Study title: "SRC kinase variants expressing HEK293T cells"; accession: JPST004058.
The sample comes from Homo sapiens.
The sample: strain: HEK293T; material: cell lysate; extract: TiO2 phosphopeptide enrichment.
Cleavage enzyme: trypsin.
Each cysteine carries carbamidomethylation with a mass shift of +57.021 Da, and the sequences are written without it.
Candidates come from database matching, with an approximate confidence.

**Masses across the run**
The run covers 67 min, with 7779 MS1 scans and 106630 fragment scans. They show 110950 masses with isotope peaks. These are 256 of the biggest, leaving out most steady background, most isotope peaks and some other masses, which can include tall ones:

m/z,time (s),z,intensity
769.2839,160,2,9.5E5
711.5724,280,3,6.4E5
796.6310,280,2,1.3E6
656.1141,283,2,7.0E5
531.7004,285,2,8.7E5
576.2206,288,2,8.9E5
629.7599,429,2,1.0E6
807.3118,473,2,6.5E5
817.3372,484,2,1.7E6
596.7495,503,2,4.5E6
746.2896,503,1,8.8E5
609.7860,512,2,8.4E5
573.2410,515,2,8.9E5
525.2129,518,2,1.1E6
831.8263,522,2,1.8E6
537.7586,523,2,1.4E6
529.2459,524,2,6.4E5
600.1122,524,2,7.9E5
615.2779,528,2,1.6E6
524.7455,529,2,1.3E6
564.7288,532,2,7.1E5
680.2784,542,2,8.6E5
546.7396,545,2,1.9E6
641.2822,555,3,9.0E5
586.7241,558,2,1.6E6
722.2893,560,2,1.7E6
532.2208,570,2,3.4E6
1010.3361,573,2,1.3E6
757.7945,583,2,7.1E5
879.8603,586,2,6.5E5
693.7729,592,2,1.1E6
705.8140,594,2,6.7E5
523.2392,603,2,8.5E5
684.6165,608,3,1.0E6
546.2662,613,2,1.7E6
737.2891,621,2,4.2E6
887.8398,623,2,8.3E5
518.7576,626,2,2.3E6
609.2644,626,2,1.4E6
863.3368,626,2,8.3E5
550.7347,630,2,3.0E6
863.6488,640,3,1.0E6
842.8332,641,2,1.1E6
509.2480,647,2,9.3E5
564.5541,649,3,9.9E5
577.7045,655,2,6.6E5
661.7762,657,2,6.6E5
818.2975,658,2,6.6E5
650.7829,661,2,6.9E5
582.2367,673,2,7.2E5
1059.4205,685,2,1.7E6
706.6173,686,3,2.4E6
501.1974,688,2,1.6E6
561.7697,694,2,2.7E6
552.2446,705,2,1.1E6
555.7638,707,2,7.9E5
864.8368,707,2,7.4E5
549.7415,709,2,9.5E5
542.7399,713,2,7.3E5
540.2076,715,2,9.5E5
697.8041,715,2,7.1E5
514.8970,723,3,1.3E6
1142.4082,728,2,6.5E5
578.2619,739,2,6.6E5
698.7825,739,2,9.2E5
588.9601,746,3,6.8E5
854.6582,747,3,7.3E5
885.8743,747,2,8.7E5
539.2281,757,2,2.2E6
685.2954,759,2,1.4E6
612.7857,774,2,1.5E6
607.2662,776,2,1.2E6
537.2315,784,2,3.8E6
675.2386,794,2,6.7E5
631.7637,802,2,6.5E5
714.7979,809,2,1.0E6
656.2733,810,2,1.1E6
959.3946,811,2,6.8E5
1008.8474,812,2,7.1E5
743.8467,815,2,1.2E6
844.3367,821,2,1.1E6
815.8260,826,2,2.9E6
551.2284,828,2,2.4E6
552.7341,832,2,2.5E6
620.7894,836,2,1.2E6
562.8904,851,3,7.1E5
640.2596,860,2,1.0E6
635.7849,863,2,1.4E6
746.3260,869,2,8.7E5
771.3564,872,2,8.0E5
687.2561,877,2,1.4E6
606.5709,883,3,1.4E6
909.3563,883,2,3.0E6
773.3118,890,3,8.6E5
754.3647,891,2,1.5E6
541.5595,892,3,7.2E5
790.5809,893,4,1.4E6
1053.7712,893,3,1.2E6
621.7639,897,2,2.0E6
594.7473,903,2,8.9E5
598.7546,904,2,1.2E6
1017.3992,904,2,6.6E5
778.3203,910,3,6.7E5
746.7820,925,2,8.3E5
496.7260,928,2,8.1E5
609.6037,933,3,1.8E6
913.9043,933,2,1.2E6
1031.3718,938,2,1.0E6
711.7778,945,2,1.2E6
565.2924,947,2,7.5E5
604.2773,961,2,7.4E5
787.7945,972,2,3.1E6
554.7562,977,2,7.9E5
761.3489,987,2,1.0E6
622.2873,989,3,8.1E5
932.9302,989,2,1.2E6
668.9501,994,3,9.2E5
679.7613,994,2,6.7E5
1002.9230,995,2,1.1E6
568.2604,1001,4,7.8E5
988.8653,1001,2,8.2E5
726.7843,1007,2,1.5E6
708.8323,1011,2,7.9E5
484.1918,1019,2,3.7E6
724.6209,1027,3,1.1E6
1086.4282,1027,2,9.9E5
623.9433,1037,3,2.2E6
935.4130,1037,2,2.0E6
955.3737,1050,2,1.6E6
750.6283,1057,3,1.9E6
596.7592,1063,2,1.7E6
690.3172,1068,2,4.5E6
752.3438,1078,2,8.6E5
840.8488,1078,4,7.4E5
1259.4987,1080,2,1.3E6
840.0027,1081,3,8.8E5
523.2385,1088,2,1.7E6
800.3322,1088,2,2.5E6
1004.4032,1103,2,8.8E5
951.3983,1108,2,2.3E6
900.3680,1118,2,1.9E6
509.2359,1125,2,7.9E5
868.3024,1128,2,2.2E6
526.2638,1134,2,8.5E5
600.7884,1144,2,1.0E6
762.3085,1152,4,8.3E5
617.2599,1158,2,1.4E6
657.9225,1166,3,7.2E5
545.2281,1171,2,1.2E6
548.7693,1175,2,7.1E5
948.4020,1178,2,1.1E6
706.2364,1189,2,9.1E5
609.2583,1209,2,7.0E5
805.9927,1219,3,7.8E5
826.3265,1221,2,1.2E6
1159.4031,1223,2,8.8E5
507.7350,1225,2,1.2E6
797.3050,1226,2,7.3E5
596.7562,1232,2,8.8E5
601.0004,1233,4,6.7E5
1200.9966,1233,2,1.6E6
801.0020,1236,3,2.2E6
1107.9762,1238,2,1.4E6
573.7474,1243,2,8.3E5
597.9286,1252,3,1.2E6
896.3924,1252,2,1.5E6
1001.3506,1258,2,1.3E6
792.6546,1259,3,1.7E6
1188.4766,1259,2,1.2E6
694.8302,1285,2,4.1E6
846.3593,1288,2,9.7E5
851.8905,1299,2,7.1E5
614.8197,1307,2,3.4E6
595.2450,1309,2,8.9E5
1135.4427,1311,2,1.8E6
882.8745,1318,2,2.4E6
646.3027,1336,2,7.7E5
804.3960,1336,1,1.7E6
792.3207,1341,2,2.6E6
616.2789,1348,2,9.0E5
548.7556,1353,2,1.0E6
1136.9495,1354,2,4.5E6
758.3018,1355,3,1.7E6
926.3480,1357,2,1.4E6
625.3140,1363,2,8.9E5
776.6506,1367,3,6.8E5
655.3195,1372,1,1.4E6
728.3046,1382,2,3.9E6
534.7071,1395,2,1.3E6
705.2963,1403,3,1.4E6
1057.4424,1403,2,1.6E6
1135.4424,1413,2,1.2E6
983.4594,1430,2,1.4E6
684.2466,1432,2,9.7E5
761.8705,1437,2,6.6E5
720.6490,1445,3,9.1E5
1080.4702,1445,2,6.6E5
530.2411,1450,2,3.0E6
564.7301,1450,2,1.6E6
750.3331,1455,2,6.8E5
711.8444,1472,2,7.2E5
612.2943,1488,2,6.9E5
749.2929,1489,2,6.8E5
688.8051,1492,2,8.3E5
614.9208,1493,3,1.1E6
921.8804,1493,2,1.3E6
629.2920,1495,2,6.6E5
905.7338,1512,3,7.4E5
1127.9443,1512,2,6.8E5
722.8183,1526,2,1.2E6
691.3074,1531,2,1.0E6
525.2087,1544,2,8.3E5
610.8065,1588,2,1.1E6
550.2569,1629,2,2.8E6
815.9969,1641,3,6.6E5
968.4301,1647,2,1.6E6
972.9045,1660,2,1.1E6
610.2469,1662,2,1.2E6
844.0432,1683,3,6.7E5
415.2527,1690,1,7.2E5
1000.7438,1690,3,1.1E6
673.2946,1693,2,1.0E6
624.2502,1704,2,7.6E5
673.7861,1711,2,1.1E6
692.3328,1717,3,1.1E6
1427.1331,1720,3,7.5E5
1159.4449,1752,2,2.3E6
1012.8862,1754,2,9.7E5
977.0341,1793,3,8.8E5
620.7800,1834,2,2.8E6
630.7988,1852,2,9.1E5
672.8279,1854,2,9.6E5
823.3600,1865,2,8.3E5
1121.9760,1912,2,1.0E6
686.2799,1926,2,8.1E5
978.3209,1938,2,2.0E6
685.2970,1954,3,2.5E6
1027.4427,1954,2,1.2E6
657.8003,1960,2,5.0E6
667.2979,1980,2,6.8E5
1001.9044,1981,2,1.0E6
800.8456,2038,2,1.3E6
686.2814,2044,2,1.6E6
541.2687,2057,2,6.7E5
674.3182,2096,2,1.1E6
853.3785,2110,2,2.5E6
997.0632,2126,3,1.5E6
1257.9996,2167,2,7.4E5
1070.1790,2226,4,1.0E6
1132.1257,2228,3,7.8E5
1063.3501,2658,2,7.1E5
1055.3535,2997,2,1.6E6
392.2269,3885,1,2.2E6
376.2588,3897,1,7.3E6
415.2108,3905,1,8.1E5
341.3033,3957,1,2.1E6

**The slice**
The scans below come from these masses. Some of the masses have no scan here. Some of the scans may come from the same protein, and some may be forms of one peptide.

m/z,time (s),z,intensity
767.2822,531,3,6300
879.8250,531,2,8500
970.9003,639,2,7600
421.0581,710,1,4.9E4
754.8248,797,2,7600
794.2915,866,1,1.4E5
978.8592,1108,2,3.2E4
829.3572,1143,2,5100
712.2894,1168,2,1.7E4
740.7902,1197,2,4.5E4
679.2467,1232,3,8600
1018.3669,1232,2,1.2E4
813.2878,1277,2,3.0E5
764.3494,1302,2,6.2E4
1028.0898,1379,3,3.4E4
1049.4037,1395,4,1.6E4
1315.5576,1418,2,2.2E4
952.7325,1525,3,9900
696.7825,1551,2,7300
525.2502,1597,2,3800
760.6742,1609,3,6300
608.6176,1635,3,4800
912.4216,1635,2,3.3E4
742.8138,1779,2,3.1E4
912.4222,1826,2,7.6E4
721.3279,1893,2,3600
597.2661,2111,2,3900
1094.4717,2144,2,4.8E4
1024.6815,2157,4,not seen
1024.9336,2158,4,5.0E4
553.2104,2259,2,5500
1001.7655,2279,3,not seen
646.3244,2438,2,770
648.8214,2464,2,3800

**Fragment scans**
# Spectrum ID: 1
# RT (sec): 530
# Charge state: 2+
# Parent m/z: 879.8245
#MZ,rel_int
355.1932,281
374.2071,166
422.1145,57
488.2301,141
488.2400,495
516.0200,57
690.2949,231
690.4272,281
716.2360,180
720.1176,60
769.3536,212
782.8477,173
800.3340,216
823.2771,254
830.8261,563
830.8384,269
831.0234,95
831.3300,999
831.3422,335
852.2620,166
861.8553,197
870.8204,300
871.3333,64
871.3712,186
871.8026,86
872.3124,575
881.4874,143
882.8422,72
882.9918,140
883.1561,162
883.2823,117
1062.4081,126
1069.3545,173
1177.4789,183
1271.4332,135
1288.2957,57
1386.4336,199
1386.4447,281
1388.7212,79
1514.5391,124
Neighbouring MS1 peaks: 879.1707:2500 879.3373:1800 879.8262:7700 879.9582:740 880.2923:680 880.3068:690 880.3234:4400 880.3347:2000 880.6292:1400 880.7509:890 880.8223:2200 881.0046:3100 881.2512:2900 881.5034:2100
Proposed peptide: KGNDS(ph)DGEGESDDPEK
Certainty: likely
Alternatives: none
Peak assignments: 355.1932 y(3)-H2O; 488.2400 y(4); 690.2949 y(6); 830.8261 precursor-H3PO4++; 831.3300 precursor-H3PO4++ iso1; 870.8204 precursor-H2O++; 883.2823 b(8); 1062.4081 y(10); 1069.3545 b(10); 1386.4336 b(13); 1514.5391 b(15)-H3PO4

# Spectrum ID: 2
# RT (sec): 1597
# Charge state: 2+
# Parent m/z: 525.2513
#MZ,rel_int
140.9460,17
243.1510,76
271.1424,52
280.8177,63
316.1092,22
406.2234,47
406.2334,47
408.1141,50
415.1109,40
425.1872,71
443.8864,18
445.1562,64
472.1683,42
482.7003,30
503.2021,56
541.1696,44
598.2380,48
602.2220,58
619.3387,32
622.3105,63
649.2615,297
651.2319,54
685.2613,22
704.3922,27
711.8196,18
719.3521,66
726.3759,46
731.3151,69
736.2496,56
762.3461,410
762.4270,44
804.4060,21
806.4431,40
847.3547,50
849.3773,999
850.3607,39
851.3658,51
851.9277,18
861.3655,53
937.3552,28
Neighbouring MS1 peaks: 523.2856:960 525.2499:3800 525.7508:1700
Proposed peptide: SLSLY(ph)SATK
Certainty: very likely
Alternatives: none
Peak assignments: 406.2334 y(4); 425.1872 y(7)++; 649.2615 y(5); 731.3151 b(6); 762.3461 y(6); 849.3773 y(7)

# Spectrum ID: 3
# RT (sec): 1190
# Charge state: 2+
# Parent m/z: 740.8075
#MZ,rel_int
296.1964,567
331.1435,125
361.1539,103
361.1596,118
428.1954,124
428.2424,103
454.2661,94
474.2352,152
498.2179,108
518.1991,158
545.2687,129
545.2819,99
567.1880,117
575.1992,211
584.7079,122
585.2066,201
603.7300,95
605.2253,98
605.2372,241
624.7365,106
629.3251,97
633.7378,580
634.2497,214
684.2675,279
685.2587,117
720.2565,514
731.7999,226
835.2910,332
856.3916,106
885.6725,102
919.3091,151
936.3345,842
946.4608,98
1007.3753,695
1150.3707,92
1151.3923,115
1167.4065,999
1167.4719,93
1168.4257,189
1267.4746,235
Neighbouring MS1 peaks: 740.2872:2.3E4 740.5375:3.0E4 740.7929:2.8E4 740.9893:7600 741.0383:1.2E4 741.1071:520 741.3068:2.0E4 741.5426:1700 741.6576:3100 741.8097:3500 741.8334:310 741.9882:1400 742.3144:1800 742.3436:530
Proposed peptide: ITVCATDDSY(ph)QK
Certainty: near certain
Alternatives: none
Peak assignments: 296.1964 b(3)-H2O; 331.1435 int VCA; 361.1539 int TVC; 474.2352 b(4); 518.1991 y(3); 545.2687 b(5); 575.1992 y(9)-H2O++; 605.2372 y(4); 624.7365 y(10)-H2O++; 633.7378 y(10)++; 684.2675 y(11)++; 720.2565 y(5); 731.7999 precursor-H2O++; 835.2910 y(6); 919.3091 y(7)-NH3; 936.3345 y(7); 1007.3753 y(8); 1150.3707 y(9)-NH3; 1167.4065 y(9)

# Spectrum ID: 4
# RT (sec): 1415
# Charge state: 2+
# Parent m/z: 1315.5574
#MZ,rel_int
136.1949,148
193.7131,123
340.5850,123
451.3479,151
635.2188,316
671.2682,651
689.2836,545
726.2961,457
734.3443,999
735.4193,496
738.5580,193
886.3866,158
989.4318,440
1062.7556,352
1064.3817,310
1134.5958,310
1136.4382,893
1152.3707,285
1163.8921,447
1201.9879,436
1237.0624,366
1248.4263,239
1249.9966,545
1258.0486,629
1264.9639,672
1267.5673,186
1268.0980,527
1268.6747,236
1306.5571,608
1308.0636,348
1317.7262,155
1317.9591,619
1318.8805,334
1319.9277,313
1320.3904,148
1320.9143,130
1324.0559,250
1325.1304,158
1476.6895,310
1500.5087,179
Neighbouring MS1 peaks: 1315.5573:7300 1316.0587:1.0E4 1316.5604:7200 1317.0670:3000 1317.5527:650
Proposed peptide: S(ph)PSEESAPTTSPESVSGSVPSSGSSGR
Certainty: toss-up
Alternatives: none
Peak assignments: 734.3443 y(8); 1306.5571 precursor-H2O++; 1476.6895 y(16)

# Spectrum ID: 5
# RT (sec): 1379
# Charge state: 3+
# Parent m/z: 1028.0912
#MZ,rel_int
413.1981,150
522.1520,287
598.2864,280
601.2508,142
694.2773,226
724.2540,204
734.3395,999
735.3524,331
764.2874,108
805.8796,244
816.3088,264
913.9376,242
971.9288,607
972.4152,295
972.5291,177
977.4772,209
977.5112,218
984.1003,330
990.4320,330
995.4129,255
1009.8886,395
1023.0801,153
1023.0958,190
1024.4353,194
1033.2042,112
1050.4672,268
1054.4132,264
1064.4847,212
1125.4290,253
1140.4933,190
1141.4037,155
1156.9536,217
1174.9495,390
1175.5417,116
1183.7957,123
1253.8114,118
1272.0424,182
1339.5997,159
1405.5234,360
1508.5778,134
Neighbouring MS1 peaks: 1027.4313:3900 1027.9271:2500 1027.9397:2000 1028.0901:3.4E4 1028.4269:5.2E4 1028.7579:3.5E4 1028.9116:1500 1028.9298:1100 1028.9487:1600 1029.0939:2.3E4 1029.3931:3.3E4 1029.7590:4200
Proposed peptide: EDKS(ph)PSEESAPTTS(ph)PESVSGSVPSSGSSGR
Certainty: toss-up
Alternatives: EDKS(ph)PSEESAPTTSPES(ph)VSGSVPSSGSSGR (long shot); EDKS(ph)PSEESAPTT(ph)SPESVSGSVPSSGSSGR (long shot)
Peak assignments (first sequence): 522.1520 b(4)-H2O; 601.2508 int PSEESA; 724.2540 b(6); 734.3395 y(8); 971.9288 y(20)++; 977.4772 y(11); 995.4129 precursor-H3PO4+++; 1009.8886 b(18)++; 1064.4847 y(12); 1125.4290 b(21)++; 1174.9495 b(22)++; 1272.0424 y(26)++; 1508.5778 b(14)-H3PO4

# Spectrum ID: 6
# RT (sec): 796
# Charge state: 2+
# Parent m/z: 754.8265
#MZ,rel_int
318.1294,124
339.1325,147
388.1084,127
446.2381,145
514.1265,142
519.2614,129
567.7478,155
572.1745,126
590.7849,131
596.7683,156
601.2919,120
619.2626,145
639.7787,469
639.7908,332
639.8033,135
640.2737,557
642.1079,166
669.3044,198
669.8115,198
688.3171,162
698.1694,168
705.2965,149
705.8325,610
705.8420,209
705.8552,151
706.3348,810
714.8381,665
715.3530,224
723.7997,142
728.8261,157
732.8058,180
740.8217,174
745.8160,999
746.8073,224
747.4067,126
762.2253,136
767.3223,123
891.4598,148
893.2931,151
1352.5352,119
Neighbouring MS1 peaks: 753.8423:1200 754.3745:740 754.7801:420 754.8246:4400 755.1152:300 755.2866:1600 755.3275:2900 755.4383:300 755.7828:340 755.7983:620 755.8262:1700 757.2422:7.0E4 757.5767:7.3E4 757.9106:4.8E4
Proposed peptide: TESGYGS(ph)ESSLRR
Certainty: toss-up
Alternatives: TESGY(ph)GSESSLRR (long shot); TESGYGSESS(ph)LRR (long shot); TESGYGSES(ph)SLRR (long shot)
Peak assignments (first sequence): 318.1294 b(3); 567.7478 y(9)++; 590.7849 y(11)-H3PO4++; 639.7787 y(11)++; 705.8325 precursor-H3PO4++; 706.3348 precursor-H3PO4++ iso1; 745.8160 precursor-H2O++; 747.4067 y(6); 762.2253 b(7)

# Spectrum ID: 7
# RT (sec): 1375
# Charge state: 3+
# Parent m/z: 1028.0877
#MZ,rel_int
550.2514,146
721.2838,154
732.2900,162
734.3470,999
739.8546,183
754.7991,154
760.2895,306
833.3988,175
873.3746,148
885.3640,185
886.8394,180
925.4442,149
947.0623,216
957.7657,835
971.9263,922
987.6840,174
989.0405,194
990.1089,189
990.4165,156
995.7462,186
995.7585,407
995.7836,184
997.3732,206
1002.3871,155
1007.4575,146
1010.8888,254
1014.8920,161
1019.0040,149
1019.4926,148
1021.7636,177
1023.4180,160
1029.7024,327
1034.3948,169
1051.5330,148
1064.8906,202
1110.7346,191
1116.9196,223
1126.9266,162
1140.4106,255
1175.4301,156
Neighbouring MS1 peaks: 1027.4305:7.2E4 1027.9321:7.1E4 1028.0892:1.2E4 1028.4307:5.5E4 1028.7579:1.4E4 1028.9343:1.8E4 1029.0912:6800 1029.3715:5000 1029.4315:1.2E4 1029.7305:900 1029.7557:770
Proposed peptide: EDKS(ph)PSEESAPTTSPESVS(ph)GSVPSSGSSGR
Certainty: long shot
Alternatives: EDKS(ph)PSEESAPTTS(ph)PESVSGSVPSSGSSGR (long shot); EDKS(ph)PSEESAPTTSPES(ph)VSGSVPSSGSSGR (long shot); EDKS(ph)PSEESAPTTSPESVSGS(ph)VPSSGSSGR (long shot)
Peak assignments (first sequence): 550.2514 y(6); 734.3470 y(8); 754.7991 b(14)-H2O++; 833.3988 y(9); 971.9263 y(20)++; 1007.4575 y(21)++; 1116.9196 b(21)-NH3++; 1140.4106 b(10)

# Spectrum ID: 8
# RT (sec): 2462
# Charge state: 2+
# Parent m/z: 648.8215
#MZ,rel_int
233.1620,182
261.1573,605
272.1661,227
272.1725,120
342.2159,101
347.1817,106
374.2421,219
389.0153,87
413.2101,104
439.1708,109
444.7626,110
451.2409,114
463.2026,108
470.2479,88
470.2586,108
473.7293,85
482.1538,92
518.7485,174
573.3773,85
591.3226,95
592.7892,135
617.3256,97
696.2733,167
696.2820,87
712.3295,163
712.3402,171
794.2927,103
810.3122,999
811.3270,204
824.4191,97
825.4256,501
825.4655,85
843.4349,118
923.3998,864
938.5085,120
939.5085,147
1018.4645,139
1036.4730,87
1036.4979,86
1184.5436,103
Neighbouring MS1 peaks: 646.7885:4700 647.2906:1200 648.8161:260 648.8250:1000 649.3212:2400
Proposed peptide: LFLINEQS(ph)PR
Certainty: near certain
Alternatives: none
Peak assignments: 233.1620 a(2); 261.1573 b(2); 272.1725 y(2); 374.2421 b(3); 413.2101 y(7)-H3PO4++; 439.1708 y(3); 470.2586 int LINE; 518.7485 y(8)++; 696.2733 y(5); 712.3402 y(6)-H3PO4; 810.3122 y(6); 825.4256 y(7)-H3PO4; 923.3998 y(7); 938.5085 y(8)-H3PO4; 1018.4645 y(8)-H2O; 1036.4730 y(8)

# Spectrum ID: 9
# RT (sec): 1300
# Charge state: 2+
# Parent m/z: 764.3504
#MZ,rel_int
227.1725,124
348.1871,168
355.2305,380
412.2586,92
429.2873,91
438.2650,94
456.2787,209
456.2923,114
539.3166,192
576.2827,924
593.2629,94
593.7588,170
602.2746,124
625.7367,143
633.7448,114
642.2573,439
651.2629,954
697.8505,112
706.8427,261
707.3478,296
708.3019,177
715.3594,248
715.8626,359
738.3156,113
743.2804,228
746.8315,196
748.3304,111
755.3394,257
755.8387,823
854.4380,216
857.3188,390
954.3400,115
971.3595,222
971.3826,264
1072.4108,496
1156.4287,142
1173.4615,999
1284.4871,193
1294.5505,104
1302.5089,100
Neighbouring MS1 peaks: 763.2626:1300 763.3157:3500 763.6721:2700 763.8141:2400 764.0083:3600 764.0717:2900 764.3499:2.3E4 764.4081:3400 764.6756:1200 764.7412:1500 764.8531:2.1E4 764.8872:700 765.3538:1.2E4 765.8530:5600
Proposed peptide: LLQTTNNS(ph)PMNSK
Certainty: near certain
Alternatives: none
Peak assignments: 227.1725 b(2); 348.1871 y(3); 355.2305 b(3); 438.2650 b(4)-H2O; 456.2787 b(4); 539.3166 b(5)-H2O; 576.2827 y(5); 602.2746 y(11)-H3PO4++; 642.2573 y(11)-H2O++; 651.2629 y(11)++; 715.3594 precursor-H3PO4++; 715.8626 precursor-H3PO4++ iso1; 743.2804 y(6); 755.3394 precursor-H2O++; 755.8387 precursor-NH3++; 854.4380 b(8)-H3PO4; 857.3188 y(7); 954.3400 y(8)-NH3; 971.3595 y(8); 1072.4108 y(9); 1156.4287 y(10)-NH3; 1173.4615 y(10); 1284.4871 y(11)-NH3; 1294.5505 b(11)

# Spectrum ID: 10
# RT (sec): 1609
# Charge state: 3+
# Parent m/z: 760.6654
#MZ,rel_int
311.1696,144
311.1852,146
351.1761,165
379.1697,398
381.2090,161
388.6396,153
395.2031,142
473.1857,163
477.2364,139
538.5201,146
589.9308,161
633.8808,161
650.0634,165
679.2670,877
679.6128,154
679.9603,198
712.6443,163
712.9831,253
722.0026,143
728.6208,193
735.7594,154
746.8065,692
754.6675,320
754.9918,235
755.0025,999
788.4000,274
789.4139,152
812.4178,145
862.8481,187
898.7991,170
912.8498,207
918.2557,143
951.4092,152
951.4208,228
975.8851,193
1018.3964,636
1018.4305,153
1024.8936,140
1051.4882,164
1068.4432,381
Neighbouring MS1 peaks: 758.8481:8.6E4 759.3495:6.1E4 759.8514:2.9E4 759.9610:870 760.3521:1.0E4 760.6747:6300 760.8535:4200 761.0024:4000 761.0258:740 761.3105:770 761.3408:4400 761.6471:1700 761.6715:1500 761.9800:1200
Proposed peptide: GSPHPGVGVPTY(ph)Y(ph)NHPEALK
Certainty: toss-up
Alternatives: none
Peak assignments: 311.1696 int PGVG; 351.1761 a(4); 379.1697 b(4); 746.8065 y(11)++; 754.6675 precursor-H2O+++; 754.9918 precursor-NH3+++; 788.4000 b(9); 951.4208 y(16)++

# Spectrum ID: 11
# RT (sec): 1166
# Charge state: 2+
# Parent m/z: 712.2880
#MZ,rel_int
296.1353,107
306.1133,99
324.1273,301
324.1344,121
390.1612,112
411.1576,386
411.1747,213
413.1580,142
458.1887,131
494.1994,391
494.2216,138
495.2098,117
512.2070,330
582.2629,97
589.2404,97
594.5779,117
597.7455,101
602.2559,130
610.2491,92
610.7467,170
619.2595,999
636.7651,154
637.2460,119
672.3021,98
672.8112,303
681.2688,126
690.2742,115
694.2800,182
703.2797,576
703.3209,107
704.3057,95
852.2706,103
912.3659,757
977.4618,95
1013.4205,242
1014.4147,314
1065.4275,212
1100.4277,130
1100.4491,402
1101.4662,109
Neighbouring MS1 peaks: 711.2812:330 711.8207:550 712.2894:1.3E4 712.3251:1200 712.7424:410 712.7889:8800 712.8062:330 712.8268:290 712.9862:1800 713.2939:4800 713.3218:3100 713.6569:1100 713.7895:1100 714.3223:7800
Proposed peptide: DAHSTPYY(ph)YAR
Certainty: long shot
Alternatives: DAHSTPYYY(ph)AR (long shot); DAHSTPY(ph)YYAR (long shot)
Peak assignments (first sequence): 296.1353 a(3); 324.1273 b(3); 411.1576 b(4); 494.1994 b(5)-H2O; 512.2070 b(5); 610.2491 y(9)-H2O++; 610.7467 y(9)-NH3++; 619.2595 y(9)++; 703.2797 precursor-H2O++; 912.3659 y(6); 1013.4205 y(7); 1100.4491 y(8)

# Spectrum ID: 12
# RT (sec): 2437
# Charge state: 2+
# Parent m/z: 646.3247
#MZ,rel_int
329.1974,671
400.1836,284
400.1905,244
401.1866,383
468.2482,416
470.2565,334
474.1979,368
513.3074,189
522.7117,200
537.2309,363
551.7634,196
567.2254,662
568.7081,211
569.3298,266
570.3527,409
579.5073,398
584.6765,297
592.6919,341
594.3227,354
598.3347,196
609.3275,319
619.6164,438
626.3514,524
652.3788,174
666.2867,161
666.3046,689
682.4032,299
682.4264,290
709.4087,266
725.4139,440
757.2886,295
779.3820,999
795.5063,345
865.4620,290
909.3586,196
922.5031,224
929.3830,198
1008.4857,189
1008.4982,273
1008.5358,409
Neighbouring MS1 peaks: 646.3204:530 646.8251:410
Proposed peptide: NGIDILVGT(ph)PGR
Certainty: very likely
Alternatives: none
Peak assignments: 329.1974 y(3); 400.1836 b(4); 567.2254 y(5); 609.3275 b(6)-NH3; 626.3514 b(6); 666.3046 y(6); 725.4139 b(7); 779.3820 y(7); 865.4620 b(9)-H3PO4

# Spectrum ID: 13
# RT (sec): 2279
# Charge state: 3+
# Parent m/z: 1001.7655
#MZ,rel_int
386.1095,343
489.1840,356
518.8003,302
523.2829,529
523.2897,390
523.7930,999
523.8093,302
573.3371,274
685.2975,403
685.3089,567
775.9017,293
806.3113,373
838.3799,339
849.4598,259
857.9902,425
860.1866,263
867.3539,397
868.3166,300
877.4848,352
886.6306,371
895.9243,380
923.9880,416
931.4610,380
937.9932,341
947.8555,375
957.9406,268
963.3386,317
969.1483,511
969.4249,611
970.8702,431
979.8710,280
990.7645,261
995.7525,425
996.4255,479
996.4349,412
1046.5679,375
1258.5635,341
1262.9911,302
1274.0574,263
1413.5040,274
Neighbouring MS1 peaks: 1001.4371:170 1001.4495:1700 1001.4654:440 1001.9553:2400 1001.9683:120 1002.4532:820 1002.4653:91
Proposed peptide: TEEEPVSGSSGSWDQS(ph)SQPVFENVNVK
Certainty: long shot
Alternatives: TEEEPVSGSSGSWDQSS(ph)QPVFENVNVK (long shot)
Peak assignments (first sequence): 489.1840 b(4); 523.2897 y(9)++; 573.3371 y(5); 685.3089 b(6); 849.4598 y(7)

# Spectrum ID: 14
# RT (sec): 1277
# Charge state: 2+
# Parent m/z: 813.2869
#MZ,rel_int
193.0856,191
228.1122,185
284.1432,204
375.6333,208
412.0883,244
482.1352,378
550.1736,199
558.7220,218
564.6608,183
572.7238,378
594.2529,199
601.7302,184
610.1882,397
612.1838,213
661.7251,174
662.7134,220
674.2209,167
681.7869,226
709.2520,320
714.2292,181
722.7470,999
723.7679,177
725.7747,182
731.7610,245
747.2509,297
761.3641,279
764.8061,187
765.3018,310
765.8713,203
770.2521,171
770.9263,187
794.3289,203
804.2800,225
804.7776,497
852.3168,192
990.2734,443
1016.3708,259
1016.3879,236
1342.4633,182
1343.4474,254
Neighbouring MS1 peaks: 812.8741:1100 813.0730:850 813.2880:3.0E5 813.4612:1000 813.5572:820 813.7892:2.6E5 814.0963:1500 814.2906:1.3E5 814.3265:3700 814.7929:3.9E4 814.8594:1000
Proposed peptide: none found

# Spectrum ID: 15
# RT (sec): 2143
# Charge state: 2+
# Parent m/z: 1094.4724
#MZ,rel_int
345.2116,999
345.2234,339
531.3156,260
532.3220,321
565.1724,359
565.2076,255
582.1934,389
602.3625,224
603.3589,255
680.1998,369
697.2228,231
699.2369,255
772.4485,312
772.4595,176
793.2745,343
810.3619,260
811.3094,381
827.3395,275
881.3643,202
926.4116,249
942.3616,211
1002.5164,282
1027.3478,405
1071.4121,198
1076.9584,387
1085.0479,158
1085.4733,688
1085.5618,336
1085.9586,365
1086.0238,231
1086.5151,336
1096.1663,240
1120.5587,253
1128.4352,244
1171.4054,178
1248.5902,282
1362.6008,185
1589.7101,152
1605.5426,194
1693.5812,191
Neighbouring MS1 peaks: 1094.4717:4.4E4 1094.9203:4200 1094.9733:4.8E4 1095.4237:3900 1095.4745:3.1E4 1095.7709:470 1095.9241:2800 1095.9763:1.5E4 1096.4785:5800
Proposed peptide: QNLY(ph)DLDEDDDGIASVPTK
Certainty: near certain
Alternatives: none
Peak assignments: 345.2116 y(3); 531.3156 y(5); 582.1934 b(4)-NH3; 602.3625 y(6); 697.2228 b(5)-NH3; 772.4595 y(8); 827.3395 b(6); 942.3616 b(7); 1002.5164 y(10); 1071.4121 b(8); 1085.4733 precursor-H2O++; 1085.9586 precursor-NH3++; 1589.7101 y(15)

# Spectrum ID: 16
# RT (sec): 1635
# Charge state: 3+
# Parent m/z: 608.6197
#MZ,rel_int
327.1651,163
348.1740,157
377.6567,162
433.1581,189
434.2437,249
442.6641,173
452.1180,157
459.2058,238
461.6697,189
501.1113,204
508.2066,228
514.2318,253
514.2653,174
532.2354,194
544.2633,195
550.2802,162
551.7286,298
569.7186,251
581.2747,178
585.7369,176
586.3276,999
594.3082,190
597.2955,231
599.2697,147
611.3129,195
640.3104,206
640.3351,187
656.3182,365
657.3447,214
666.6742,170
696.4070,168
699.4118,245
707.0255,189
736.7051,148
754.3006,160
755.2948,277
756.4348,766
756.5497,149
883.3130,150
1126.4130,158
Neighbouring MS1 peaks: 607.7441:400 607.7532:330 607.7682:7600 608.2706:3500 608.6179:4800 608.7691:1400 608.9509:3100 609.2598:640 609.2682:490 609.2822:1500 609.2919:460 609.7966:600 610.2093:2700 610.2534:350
Proposed peptide: PQTS(ph)PEYGQGINPISR
Certainty: toss-up
Alternatives: PQTSPEY(ph)GQGINPISR (long shot)
Peak assignments (first sequence): 327.1651 b(3); 586.3276 y(5); 699.4118 y(6); 756.4348 y(7); 883.3130 b(7)

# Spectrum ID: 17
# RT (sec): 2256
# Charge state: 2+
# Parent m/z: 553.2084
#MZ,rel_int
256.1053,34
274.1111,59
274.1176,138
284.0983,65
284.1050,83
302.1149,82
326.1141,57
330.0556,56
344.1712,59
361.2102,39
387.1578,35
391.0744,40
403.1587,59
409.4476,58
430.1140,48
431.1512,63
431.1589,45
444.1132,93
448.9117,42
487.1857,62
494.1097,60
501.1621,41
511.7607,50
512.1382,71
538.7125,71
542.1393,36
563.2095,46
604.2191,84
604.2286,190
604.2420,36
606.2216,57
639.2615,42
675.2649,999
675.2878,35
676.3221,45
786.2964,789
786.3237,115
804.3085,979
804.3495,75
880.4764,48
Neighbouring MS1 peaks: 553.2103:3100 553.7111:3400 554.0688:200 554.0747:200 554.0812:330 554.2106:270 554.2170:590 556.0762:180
Proposed peptide: DWEAY(ph)WR
Certainty: very likely
Alternatives: none
Peak assignments: 274.1176 a(2); 284.1050 b(2)-H2O; 302.1149 b(2); 344.1712 y(2)-NH3; 403.1587 a(3); 430.1140 int Y(ph)W; 431.1589 b(3); 487.1857 y(6)-NH3++; 604.2286 y(3); 675.2649 y(4); 786.2964 y(5)-H2O; 804.3085 y(5)

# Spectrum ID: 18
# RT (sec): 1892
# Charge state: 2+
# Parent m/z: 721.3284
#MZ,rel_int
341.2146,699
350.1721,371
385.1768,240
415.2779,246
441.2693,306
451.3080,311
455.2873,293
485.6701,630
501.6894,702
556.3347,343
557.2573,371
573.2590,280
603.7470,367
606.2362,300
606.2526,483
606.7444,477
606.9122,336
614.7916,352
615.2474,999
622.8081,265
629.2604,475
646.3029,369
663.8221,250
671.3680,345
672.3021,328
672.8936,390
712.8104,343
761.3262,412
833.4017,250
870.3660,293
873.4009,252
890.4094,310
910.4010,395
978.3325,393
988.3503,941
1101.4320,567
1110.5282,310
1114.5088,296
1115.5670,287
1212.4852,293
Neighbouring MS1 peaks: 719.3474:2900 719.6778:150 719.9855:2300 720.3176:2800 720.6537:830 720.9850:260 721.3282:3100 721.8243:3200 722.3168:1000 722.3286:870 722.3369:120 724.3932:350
Proposed peptide: VLQLEDDS(ph)LDSK
Certainty: toss-up
Alternatives: VLQLEDDSLDS(ph)K (toss-up)
Peak assignments (first sequence): 341.2146 b(3); 485.6701 y(8)-H2O++; 606.2526 y(10)-H2O++; 606.7444 y(10)-NH3++; 615.2474 y(10)++; 622.8081 y(11)-H3PO4++; 629.2604 y(5); 646.3029 y(6)-H3PO4; 712.8104 precursor-NH3++; 761.3262 y(7)-H3PO4; 988.3503 y(8); 1101.4320 y(9); 1110.5282 b(10)-H3PO4

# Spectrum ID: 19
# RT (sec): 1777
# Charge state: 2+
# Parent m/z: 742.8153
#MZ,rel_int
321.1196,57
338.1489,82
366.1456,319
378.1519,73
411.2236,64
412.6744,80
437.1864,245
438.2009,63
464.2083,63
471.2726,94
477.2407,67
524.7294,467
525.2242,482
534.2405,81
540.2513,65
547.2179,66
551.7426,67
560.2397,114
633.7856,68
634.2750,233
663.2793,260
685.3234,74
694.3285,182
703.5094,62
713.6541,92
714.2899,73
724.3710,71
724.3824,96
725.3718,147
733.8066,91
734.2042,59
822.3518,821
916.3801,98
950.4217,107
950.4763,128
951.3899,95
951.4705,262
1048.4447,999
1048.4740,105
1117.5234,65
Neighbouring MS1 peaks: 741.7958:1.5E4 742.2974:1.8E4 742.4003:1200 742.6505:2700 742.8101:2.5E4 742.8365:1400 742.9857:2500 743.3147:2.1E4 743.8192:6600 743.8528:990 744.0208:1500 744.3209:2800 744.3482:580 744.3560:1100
Proposed peptide: SMFAPEPSS(ph)PGAAR
Certainty: likely
Alternatives: SMFAPEPS(ph)SPGAAR (long shot)
Peak assignments (first sequence): 338.1489 a(3); 366.1456 b(3); 437.1864 b(4); 471.2726 y(5); 524.7294 y(10)++; 534.2405 b(5); 551.7426 y(11)-NH3++; 560.2397 y(11)++; 633.7856 y(12)++; 663.2793 b(6); 724.3710 y(8)-H3PO4; 733.8066 precursor-H2O++; 822.3518 y(8); 916.3801 b(9)-H3PO4; 950.4763 y(10)-H3PO4; 951.3899 y(9); 1048.4447 y(10)

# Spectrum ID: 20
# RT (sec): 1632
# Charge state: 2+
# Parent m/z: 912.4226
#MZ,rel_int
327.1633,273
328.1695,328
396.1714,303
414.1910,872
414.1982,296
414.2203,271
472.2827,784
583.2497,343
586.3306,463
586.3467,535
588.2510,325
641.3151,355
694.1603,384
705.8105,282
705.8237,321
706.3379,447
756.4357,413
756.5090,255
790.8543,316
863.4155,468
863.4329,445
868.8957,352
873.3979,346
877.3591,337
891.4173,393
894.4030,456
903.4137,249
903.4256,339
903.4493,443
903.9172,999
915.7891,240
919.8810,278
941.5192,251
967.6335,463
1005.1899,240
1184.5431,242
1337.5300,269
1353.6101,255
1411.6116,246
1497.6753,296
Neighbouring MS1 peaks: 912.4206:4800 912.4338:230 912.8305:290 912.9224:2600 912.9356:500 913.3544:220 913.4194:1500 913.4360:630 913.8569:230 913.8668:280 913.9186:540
Proposed peptide: PQTSPEY(ph)GQGINPISR
Certainty: very likely
Alternatives: none
Peak assignments: 327.1633 b(3); 414.1982 b(4); 472.2827 y(4); 586.3306 y(5); 705.8237 y(12)++; 756.4357 y(7); 790.8543 y(14)-H2O++; 863.4329 precursor-H3PO4++; 903.4137 precursor-H2O++; 941.5192 y(9); 1184.5431 y(10); 1497.6753 y(13)

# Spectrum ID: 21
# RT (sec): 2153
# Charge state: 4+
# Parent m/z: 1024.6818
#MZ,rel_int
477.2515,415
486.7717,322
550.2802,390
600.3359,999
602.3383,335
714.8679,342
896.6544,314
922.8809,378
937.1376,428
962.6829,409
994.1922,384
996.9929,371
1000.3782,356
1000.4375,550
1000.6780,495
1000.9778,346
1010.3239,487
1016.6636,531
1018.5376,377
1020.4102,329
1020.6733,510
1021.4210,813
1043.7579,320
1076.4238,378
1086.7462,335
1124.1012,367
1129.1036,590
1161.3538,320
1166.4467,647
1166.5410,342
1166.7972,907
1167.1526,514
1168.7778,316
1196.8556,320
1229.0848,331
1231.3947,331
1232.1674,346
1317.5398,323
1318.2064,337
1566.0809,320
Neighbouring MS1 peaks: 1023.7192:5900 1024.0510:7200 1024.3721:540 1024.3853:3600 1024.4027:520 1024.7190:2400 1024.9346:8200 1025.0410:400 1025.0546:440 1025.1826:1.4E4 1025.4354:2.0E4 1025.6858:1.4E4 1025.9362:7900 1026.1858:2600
Proposed peptide: LKNGFPHPEPDCNPS(ph)EAAS(ph)EESNSEIEQEIPVEQK
Certainty: long shot
Alternatives: LKNGFPHPEPDCNPS(ph)EAASEES(ph)NSEIEQEIPVEQK (long shot); LKNGFPHPEPDCNPSEAAS(ph)EES(ph)NSEIEQEIPVEQK (long shot); LKNGFPHPEPDCNPS(ph)EAASEESNS(ph)EIEQEIPVEQK (long shot)
Peak assignments (first sequence): 477.2515 y(8)-NH3++; 550.2802 y(9)++; 600.3359 y(5); 714.8679 y(12)++; 1020.4102 precursor-NH3++++; 1021.4210 b(18)++

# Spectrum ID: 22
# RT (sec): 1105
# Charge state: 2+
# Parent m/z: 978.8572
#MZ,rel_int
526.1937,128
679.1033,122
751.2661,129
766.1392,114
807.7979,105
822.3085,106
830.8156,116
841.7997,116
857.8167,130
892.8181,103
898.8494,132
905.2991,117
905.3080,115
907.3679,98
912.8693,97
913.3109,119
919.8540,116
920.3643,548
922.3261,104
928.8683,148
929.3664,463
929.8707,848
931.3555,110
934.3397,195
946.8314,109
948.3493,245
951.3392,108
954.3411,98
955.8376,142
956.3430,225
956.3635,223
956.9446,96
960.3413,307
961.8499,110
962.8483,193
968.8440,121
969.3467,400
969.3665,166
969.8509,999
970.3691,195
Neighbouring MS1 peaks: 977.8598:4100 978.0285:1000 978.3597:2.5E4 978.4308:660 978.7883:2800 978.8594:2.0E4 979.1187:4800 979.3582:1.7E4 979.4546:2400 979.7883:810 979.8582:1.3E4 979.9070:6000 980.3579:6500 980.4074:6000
Proposed peptide: no reliable match

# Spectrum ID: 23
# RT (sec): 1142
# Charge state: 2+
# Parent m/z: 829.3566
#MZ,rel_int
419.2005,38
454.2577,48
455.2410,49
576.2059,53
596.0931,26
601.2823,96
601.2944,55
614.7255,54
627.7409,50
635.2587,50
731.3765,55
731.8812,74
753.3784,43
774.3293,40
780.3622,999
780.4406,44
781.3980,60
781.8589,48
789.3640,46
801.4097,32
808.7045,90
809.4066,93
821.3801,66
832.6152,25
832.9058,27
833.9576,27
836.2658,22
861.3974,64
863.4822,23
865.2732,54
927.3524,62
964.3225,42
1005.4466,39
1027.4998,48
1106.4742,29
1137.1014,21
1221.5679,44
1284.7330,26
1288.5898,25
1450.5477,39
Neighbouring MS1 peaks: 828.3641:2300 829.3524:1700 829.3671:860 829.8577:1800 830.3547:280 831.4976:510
Proposed peptide: RDS(ph)LTGSSDLY(ph)KR
Certainty: toss-up
Alternatives: RDS(ph)LTGSS(ph)DLYKR (long shot); RDS(ph)LTGS(ph)SDLYKR (long shot); RDSLT(ph)GSSDLY(ph)KR (long shot)
Peak assignments (first sequence): 601.2823 y(10)-H2O++; 635.2587 b(5)-H2O; 780.3622 precursor-H3PO4++; 861.3974 y(6); 1005.4466 y(8); 1106.4742 y(9); 1288.5898 y(11)-H3PO4

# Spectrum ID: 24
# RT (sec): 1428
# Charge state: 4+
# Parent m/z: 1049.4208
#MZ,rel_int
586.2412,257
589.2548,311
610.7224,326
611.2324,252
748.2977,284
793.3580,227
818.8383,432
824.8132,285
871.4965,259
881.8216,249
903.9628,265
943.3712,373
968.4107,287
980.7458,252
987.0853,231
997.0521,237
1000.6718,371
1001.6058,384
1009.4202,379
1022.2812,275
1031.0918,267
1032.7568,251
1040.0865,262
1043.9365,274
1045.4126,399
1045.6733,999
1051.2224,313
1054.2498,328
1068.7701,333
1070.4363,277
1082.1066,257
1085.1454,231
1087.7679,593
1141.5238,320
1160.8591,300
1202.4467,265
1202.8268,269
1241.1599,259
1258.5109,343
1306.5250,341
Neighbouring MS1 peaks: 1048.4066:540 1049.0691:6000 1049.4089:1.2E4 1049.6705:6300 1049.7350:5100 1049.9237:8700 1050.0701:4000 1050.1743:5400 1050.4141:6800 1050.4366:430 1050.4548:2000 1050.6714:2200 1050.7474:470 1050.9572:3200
Proposed peptide: YNTEGRVS(ph)PSPSQESLSSSKSDTDTGVCS(ph)GTDEDPDDK
Certainty: long shot
Alternatives: YNTEGRVS(ph)PSPSQESLSSSKSDTDTGVCSGT(ph)DEDPDDK (long shot); YNTEGRVSPS(ph)PSQESLSSSKSDTDTGVCS(ph)GTDEDPDDK (long shot); YNTEGRVSPS(ph)PSQESLSSSKSDTDTGVCSGT(ph)DEDPDDK (long shot)
Peak assignments (first sequence): 586.2412 b(10)++; 589.2548 y(5); 610.7224 y(11)-H3PO4++; 1068.7701 b(29)+++; 1087.7679 b(30)+++; 1202.8268 b(33)+++; 1241.1599 b(34)+++; 1306.5250 y(36)+++

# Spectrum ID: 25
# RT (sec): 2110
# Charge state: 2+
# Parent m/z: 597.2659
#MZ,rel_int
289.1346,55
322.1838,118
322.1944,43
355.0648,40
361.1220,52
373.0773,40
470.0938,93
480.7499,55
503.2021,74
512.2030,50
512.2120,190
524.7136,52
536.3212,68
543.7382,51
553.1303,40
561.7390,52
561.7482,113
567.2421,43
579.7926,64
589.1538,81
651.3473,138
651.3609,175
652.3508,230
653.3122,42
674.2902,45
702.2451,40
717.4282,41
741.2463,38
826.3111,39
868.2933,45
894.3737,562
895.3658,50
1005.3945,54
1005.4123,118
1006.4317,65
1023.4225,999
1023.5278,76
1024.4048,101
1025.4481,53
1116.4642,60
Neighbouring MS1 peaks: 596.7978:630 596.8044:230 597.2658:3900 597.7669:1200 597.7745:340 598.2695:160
Proposed peptide: AVEY(ph)DTLFR
Certainty: near certain
Alternatives: none
Peak assignments: 322.1838 y(2); 373.0773 int EY(ph); 503.2021 y(7)-H2O++; 512.2120 y(7)++; 536.3212 y(4); 561.7482 y(8)++; 589.1538 int EY(ph)DT; 651.3473 y(5); 741.2463 b(6)-H2O; 894.3737 y(6); 1005.4123 y(7)-H2O; 1023.4225 y(7)

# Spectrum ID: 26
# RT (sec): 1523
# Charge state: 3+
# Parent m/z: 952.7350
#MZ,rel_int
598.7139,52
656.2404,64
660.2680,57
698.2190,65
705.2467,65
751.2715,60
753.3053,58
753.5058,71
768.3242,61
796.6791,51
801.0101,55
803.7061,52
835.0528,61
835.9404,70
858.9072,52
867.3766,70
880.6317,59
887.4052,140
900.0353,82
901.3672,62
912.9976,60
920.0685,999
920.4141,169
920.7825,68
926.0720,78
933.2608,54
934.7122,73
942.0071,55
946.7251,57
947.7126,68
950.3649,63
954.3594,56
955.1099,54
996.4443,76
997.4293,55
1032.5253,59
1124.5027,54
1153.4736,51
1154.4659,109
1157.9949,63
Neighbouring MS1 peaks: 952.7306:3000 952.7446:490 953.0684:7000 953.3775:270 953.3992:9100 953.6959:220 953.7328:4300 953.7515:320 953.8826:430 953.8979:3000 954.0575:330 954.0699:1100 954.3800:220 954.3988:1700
Proposed peptide: unassigned

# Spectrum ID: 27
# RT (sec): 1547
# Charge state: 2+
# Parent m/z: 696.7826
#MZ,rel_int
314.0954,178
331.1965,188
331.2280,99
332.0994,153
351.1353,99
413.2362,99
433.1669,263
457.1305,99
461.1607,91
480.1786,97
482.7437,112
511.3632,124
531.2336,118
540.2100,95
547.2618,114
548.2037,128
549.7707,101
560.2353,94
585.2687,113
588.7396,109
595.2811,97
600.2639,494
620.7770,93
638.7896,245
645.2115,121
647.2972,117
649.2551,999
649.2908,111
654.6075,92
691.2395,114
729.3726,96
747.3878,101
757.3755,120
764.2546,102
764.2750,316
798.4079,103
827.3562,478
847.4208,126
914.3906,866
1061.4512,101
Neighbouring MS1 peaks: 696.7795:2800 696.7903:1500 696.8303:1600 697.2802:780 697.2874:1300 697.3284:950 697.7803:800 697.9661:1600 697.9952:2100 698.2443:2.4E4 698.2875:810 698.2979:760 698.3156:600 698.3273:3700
Proposed peptide: ESDFSDTLS(ph)PSK
Certainty: very likely
Alternatives: none
Peak assignments: 314.0954 b(3)-H2O; 331.1965 y(3); 461.1607 b(4)-H2O; 480.1786 y(4)-H2O; 531.2336 y(9)++; 548.2037 b(5)-H2O; 588.7396 y(10)++; 729.3726 y(7)-H3PO4; 764.2750 b(7)-H2O; 827.3562 y(7); 914.3906 y(8); 1061.4512 y(9)

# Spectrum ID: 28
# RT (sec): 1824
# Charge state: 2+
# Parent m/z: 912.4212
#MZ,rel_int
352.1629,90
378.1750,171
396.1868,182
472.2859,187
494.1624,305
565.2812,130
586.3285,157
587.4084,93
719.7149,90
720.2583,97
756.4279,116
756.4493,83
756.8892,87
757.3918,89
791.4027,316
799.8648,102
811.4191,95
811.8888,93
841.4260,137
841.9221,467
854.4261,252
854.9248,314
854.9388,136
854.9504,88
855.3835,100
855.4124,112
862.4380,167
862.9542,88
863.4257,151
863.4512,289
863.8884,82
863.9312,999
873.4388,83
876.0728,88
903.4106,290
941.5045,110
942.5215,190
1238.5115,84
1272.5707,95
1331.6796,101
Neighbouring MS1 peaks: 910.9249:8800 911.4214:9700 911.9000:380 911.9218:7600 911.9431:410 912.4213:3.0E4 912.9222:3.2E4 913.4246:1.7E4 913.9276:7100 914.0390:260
The same precursor as scan 20, but 3 min later. A modification may sit on another residue here, which would move the fragments between the two sites. Shared peaks include that scan's y(4), y(5), y(7) and y(9).
Proposed peptide: PQTS(ph)PEYGQGINPISR
Certainty: very likely
Alternatives: none
Peak assignments: 396.1868 b(4)-H3PO4; 472.2859 y(4); 494.1624 b(4); 586.3285 y(5); 720.2583 b(6); 756.4279 y(7); 799.8648 y(14)++; 855.3835 y(15)-NH3++; 863.4257 precursor-H3PO4++; 863.8884 y(15)++; 903.4106 precursor-H2O++; 941.5045 y(9); 1238.5115 b(11)

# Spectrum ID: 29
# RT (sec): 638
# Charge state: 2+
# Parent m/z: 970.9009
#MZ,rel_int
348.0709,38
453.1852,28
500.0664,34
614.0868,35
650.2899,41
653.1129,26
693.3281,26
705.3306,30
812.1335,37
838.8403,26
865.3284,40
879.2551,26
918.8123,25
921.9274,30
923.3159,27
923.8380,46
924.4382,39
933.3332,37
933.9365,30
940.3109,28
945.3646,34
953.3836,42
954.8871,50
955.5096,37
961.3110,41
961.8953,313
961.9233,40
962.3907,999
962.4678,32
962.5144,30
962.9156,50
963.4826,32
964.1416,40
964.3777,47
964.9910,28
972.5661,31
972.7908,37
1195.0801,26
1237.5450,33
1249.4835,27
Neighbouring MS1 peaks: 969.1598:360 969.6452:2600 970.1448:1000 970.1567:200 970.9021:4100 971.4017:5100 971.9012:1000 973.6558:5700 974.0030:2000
Proposed peptide: QHGEQLGGGGSGGGGYNNS(ph)K
Certainty: long shot
Alternatives: QHGEQLGGGGSGGGGY(ph)NNSK (long shot); QHGEQLGGGGS(ph)GGGGYNNSK (long shot)
Peak assignments (first sequence): 693.3281 b(6); 921.9274 precursor-H3PO4++; 933.3332 y(9); 961.8953 precursor-H2O++; 962.3907 precursor-NH3++

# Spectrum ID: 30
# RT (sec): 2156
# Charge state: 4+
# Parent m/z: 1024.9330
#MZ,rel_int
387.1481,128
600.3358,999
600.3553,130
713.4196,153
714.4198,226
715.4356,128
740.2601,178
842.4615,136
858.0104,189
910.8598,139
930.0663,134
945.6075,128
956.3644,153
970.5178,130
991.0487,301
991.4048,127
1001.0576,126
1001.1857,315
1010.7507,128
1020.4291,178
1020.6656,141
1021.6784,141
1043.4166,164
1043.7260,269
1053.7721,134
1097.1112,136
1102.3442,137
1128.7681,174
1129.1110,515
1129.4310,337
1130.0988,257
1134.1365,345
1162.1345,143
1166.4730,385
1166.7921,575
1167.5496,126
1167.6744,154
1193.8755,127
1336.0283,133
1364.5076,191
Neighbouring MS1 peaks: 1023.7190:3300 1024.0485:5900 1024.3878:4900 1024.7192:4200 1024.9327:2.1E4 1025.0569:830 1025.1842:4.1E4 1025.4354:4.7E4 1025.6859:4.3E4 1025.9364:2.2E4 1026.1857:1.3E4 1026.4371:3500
Proposed peptide: LKN(deam)GFPHPEPDCNPSEAAS(ph)EESNS(ph)EIEQEIPVEQK
Certainty: long shot
Alternatives: LKNGFPHPEPDCN(deam)PSEAAS(ph)EESNS(ph)EIEQEIPVEQK (long shot); LKNGFPHPEPDCNPSEAAS(ph)EESN(deam)S(ph)EIEQEIPVEQK (long shot)
Peak assignments (first sequence): 387.1481 int EQE; 600.3358 y(5); 713.4196 y(6); 842.4615 y(7); 970.5178 y(8); 1020.4291 precursor-H2O++++; 1020.6656 precursor-NH3++++; 1128.7681 b(29)+++; 1129.1110 b(29)+++ iso1; 1166.4730 b(30)+++

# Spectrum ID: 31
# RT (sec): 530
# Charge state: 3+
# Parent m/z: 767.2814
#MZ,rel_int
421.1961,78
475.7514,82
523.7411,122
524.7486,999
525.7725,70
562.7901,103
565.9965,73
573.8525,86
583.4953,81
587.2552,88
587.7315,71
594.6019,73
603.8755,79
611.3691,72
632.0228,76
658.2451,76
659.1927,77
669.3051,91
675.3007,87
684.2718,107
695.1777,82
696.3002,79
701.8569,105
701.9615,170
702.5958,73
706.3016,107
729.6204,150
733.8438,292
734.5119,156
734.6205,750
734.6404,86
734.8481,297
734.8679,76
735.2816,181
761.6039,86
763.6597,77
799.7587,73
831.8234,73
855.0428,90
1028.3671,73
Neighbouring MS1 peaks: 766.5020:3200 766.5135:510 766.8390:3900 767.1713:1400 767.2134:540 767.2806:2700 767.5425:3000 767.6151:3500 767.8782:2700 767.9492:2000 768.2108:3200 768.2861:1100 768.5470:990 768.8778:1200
Proposed peptide: RRPES(ph)SS(ph)S(ph)PESSSGHTEDK
Certainty: long shot
Alternatives: RRPES(ph)S(ph)SS(ph)PESSSGHTEDK (long shot); RRPESS(ph)S(ph)S(ph)PESSSGHTEDK (long shot)
Peak assignments (first sequence): 587.2552 y(11)++; 706.3016 b(5); 734.6205 precursor-H3PO4+++; 761.6039 precursor-NH3+++; 1028.3671 b(18)-H3PO4++

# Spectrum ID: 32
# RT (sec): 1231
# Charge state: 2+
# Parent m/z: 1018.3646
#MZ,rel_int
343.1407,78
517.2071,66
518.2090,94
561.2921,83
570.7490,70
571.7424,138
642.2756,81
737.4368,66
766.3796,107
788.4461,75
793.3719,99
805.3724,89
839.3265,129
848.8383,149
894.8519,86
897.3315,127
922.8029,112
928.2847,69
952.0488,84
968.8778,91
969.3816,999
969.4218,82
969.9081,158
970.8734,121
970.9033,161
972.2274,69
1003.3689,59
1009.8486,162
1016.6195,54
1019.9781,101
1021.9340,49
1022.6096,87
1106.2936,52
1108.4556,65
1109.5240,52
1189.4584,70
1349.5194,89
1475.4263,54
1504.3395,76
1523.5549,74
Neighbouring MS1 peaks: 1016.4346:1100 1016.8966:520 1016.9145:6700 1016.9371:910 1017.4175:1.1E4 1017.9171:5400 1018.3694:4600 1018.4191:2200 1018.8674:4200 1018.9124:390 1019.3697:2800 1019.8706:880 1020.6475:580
Proposed peptide: NECIS(ph)EDMGDEDKEER
Certainty: very likely
Alternatives: none
Peak assignments: 517.2071 b(4); 561.2921 y(4); 805.3724 y(6); 922.8029 b(15)-NH3++; 928.2847 b(7); 969.3816 precursor-H3PO4++; 1009.8486 precursor-NH3++; 1108.4556 y(9); 1475.4263 b(12)

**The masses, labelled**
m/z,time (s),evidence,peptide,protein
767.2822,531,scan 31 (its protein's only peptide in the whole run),RRPES(ph)SS(ph)S(ph)PESSSGHTEDK (only a guess),"HOXA11, if the peptide is right (rests on one peptide)"
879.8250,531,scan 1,KGNDS(ph)DGEGESDDPEK (uncertain),"VPS4B, if the peptide is right"
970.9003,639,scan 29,QHGEQLGGGGSGGGGYNNS(ph)K (only a guess),"PUM1, if the peptide is right"
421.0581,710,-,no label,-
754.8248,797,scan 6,TESGYGS(ph)ESSLRR (site uncertain),CERT1
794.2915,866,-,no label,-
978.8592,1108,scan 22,no label,-
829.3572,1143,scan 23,RDS(ph)LTGSSDLY(ph)KR (only a guess),"PUM1, if the peptide is right"
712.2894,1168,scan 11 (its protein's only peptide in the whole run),DAHSTPYY(ph)YAR (only a guess),"TUBGCP3, if the peptide is right (rests on one peptide)"
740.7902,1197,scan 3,ITVCATDDSY(ph)QK,ELL
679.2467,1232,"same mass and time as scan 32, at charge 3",NECIS(ph)EDMGDEDKEER,UIMC1
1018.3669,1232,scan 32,NECIS(ph)EDMGDEDKEER,UIMC1
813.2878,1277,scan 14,no label,-
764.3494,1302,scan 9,LLQTTNNS(ph)PMNSK,GTPBP1
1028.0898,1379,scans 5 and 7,EDKS(ph)PSEESAPTTS(ph)PESVSGSVPSSGSSGR (only a guess),"RAD23A, if the peptide is right"
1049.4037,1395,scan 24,YNTEGRVS(ph)PSPSQESLSSSKSDTDTGVCS(ph)GTDEDPDDK (only a guess),"WDR44, if the peptide is right"
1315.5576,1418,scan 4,S(ph)PSEESAPTTSPESVSGSVPSSGSSGR (uncertain),"RAD23A, if the peptide is right"
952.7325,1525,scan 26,no label,-
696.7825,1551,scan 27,ESDFSDTLS(ph)PSK,SLMAP
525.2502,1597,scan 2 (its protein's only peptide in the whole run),SLSLY(ph)SATK,MIDEAS (rests on one peptide)
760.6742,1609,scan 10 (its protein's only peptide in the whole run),GSPHPGVGVPTY(ph)Y(ph)NHPEALK (uncertain),"MIDEAS, if the peptide is right (rests on one peptide)"
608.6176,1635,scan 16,PQTS(ph)PEYGQGINPISR (only a guess),"STAU1, if the peptide is right"
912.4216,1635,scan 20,PQTSPEY(ph)GQGINPISR,STAU1
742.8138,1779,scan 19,SMFAPEPSS(ph)PGAAR (site uncertain),GTPBP1
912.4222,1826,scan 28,PQTS(ph)PEYGQGINPISR,STAU1
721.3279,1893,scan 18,VLQLEDDS(ph)LDSK (site uncertain),WDR44
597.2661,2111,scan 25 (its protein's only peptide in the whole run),AVEY(ph)DTLFR,AP1G2 (rests on one peptide)
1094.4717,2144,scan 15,QNLY(ph)DLDEDDDGIASVPTK,POLDIP3 (or a close relative)
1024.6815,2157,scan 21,LKNGFPHPEPDCNPS(ph)EAAS(ph)EESNSEIEQEIPVEQK (only a guess),"DDX21, if the peptide is right"
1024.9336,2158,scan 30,LKN(deam)GFPHPEPDCNPSEAAS(ph)EESNS(ph)EIEQEIPVEQK (only a guess),"DDX21, if the peptide is right"
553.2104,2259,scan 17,DWEAY(ph)WR,DNAJC9
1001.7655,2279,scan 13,TEEEPVSGSSGSWDQS(ph)SQPVFENVNVK (only a guess),"UIMC1, if the peptide is right"
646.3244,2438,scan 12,NGIDILVGT(ph)PGR,DDX21 (or a close relative)
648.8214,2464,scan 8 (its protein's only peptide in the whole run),LFLINEQS(ph)PR,NEPRO (rests on one peptide)

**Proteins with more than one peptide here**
- Scans 9 and 19: 2 peptides of GTP-binding protein 1 (GTPBP1, O00178). These scans cover residues 17-30 and 573-585 of its 669 residues.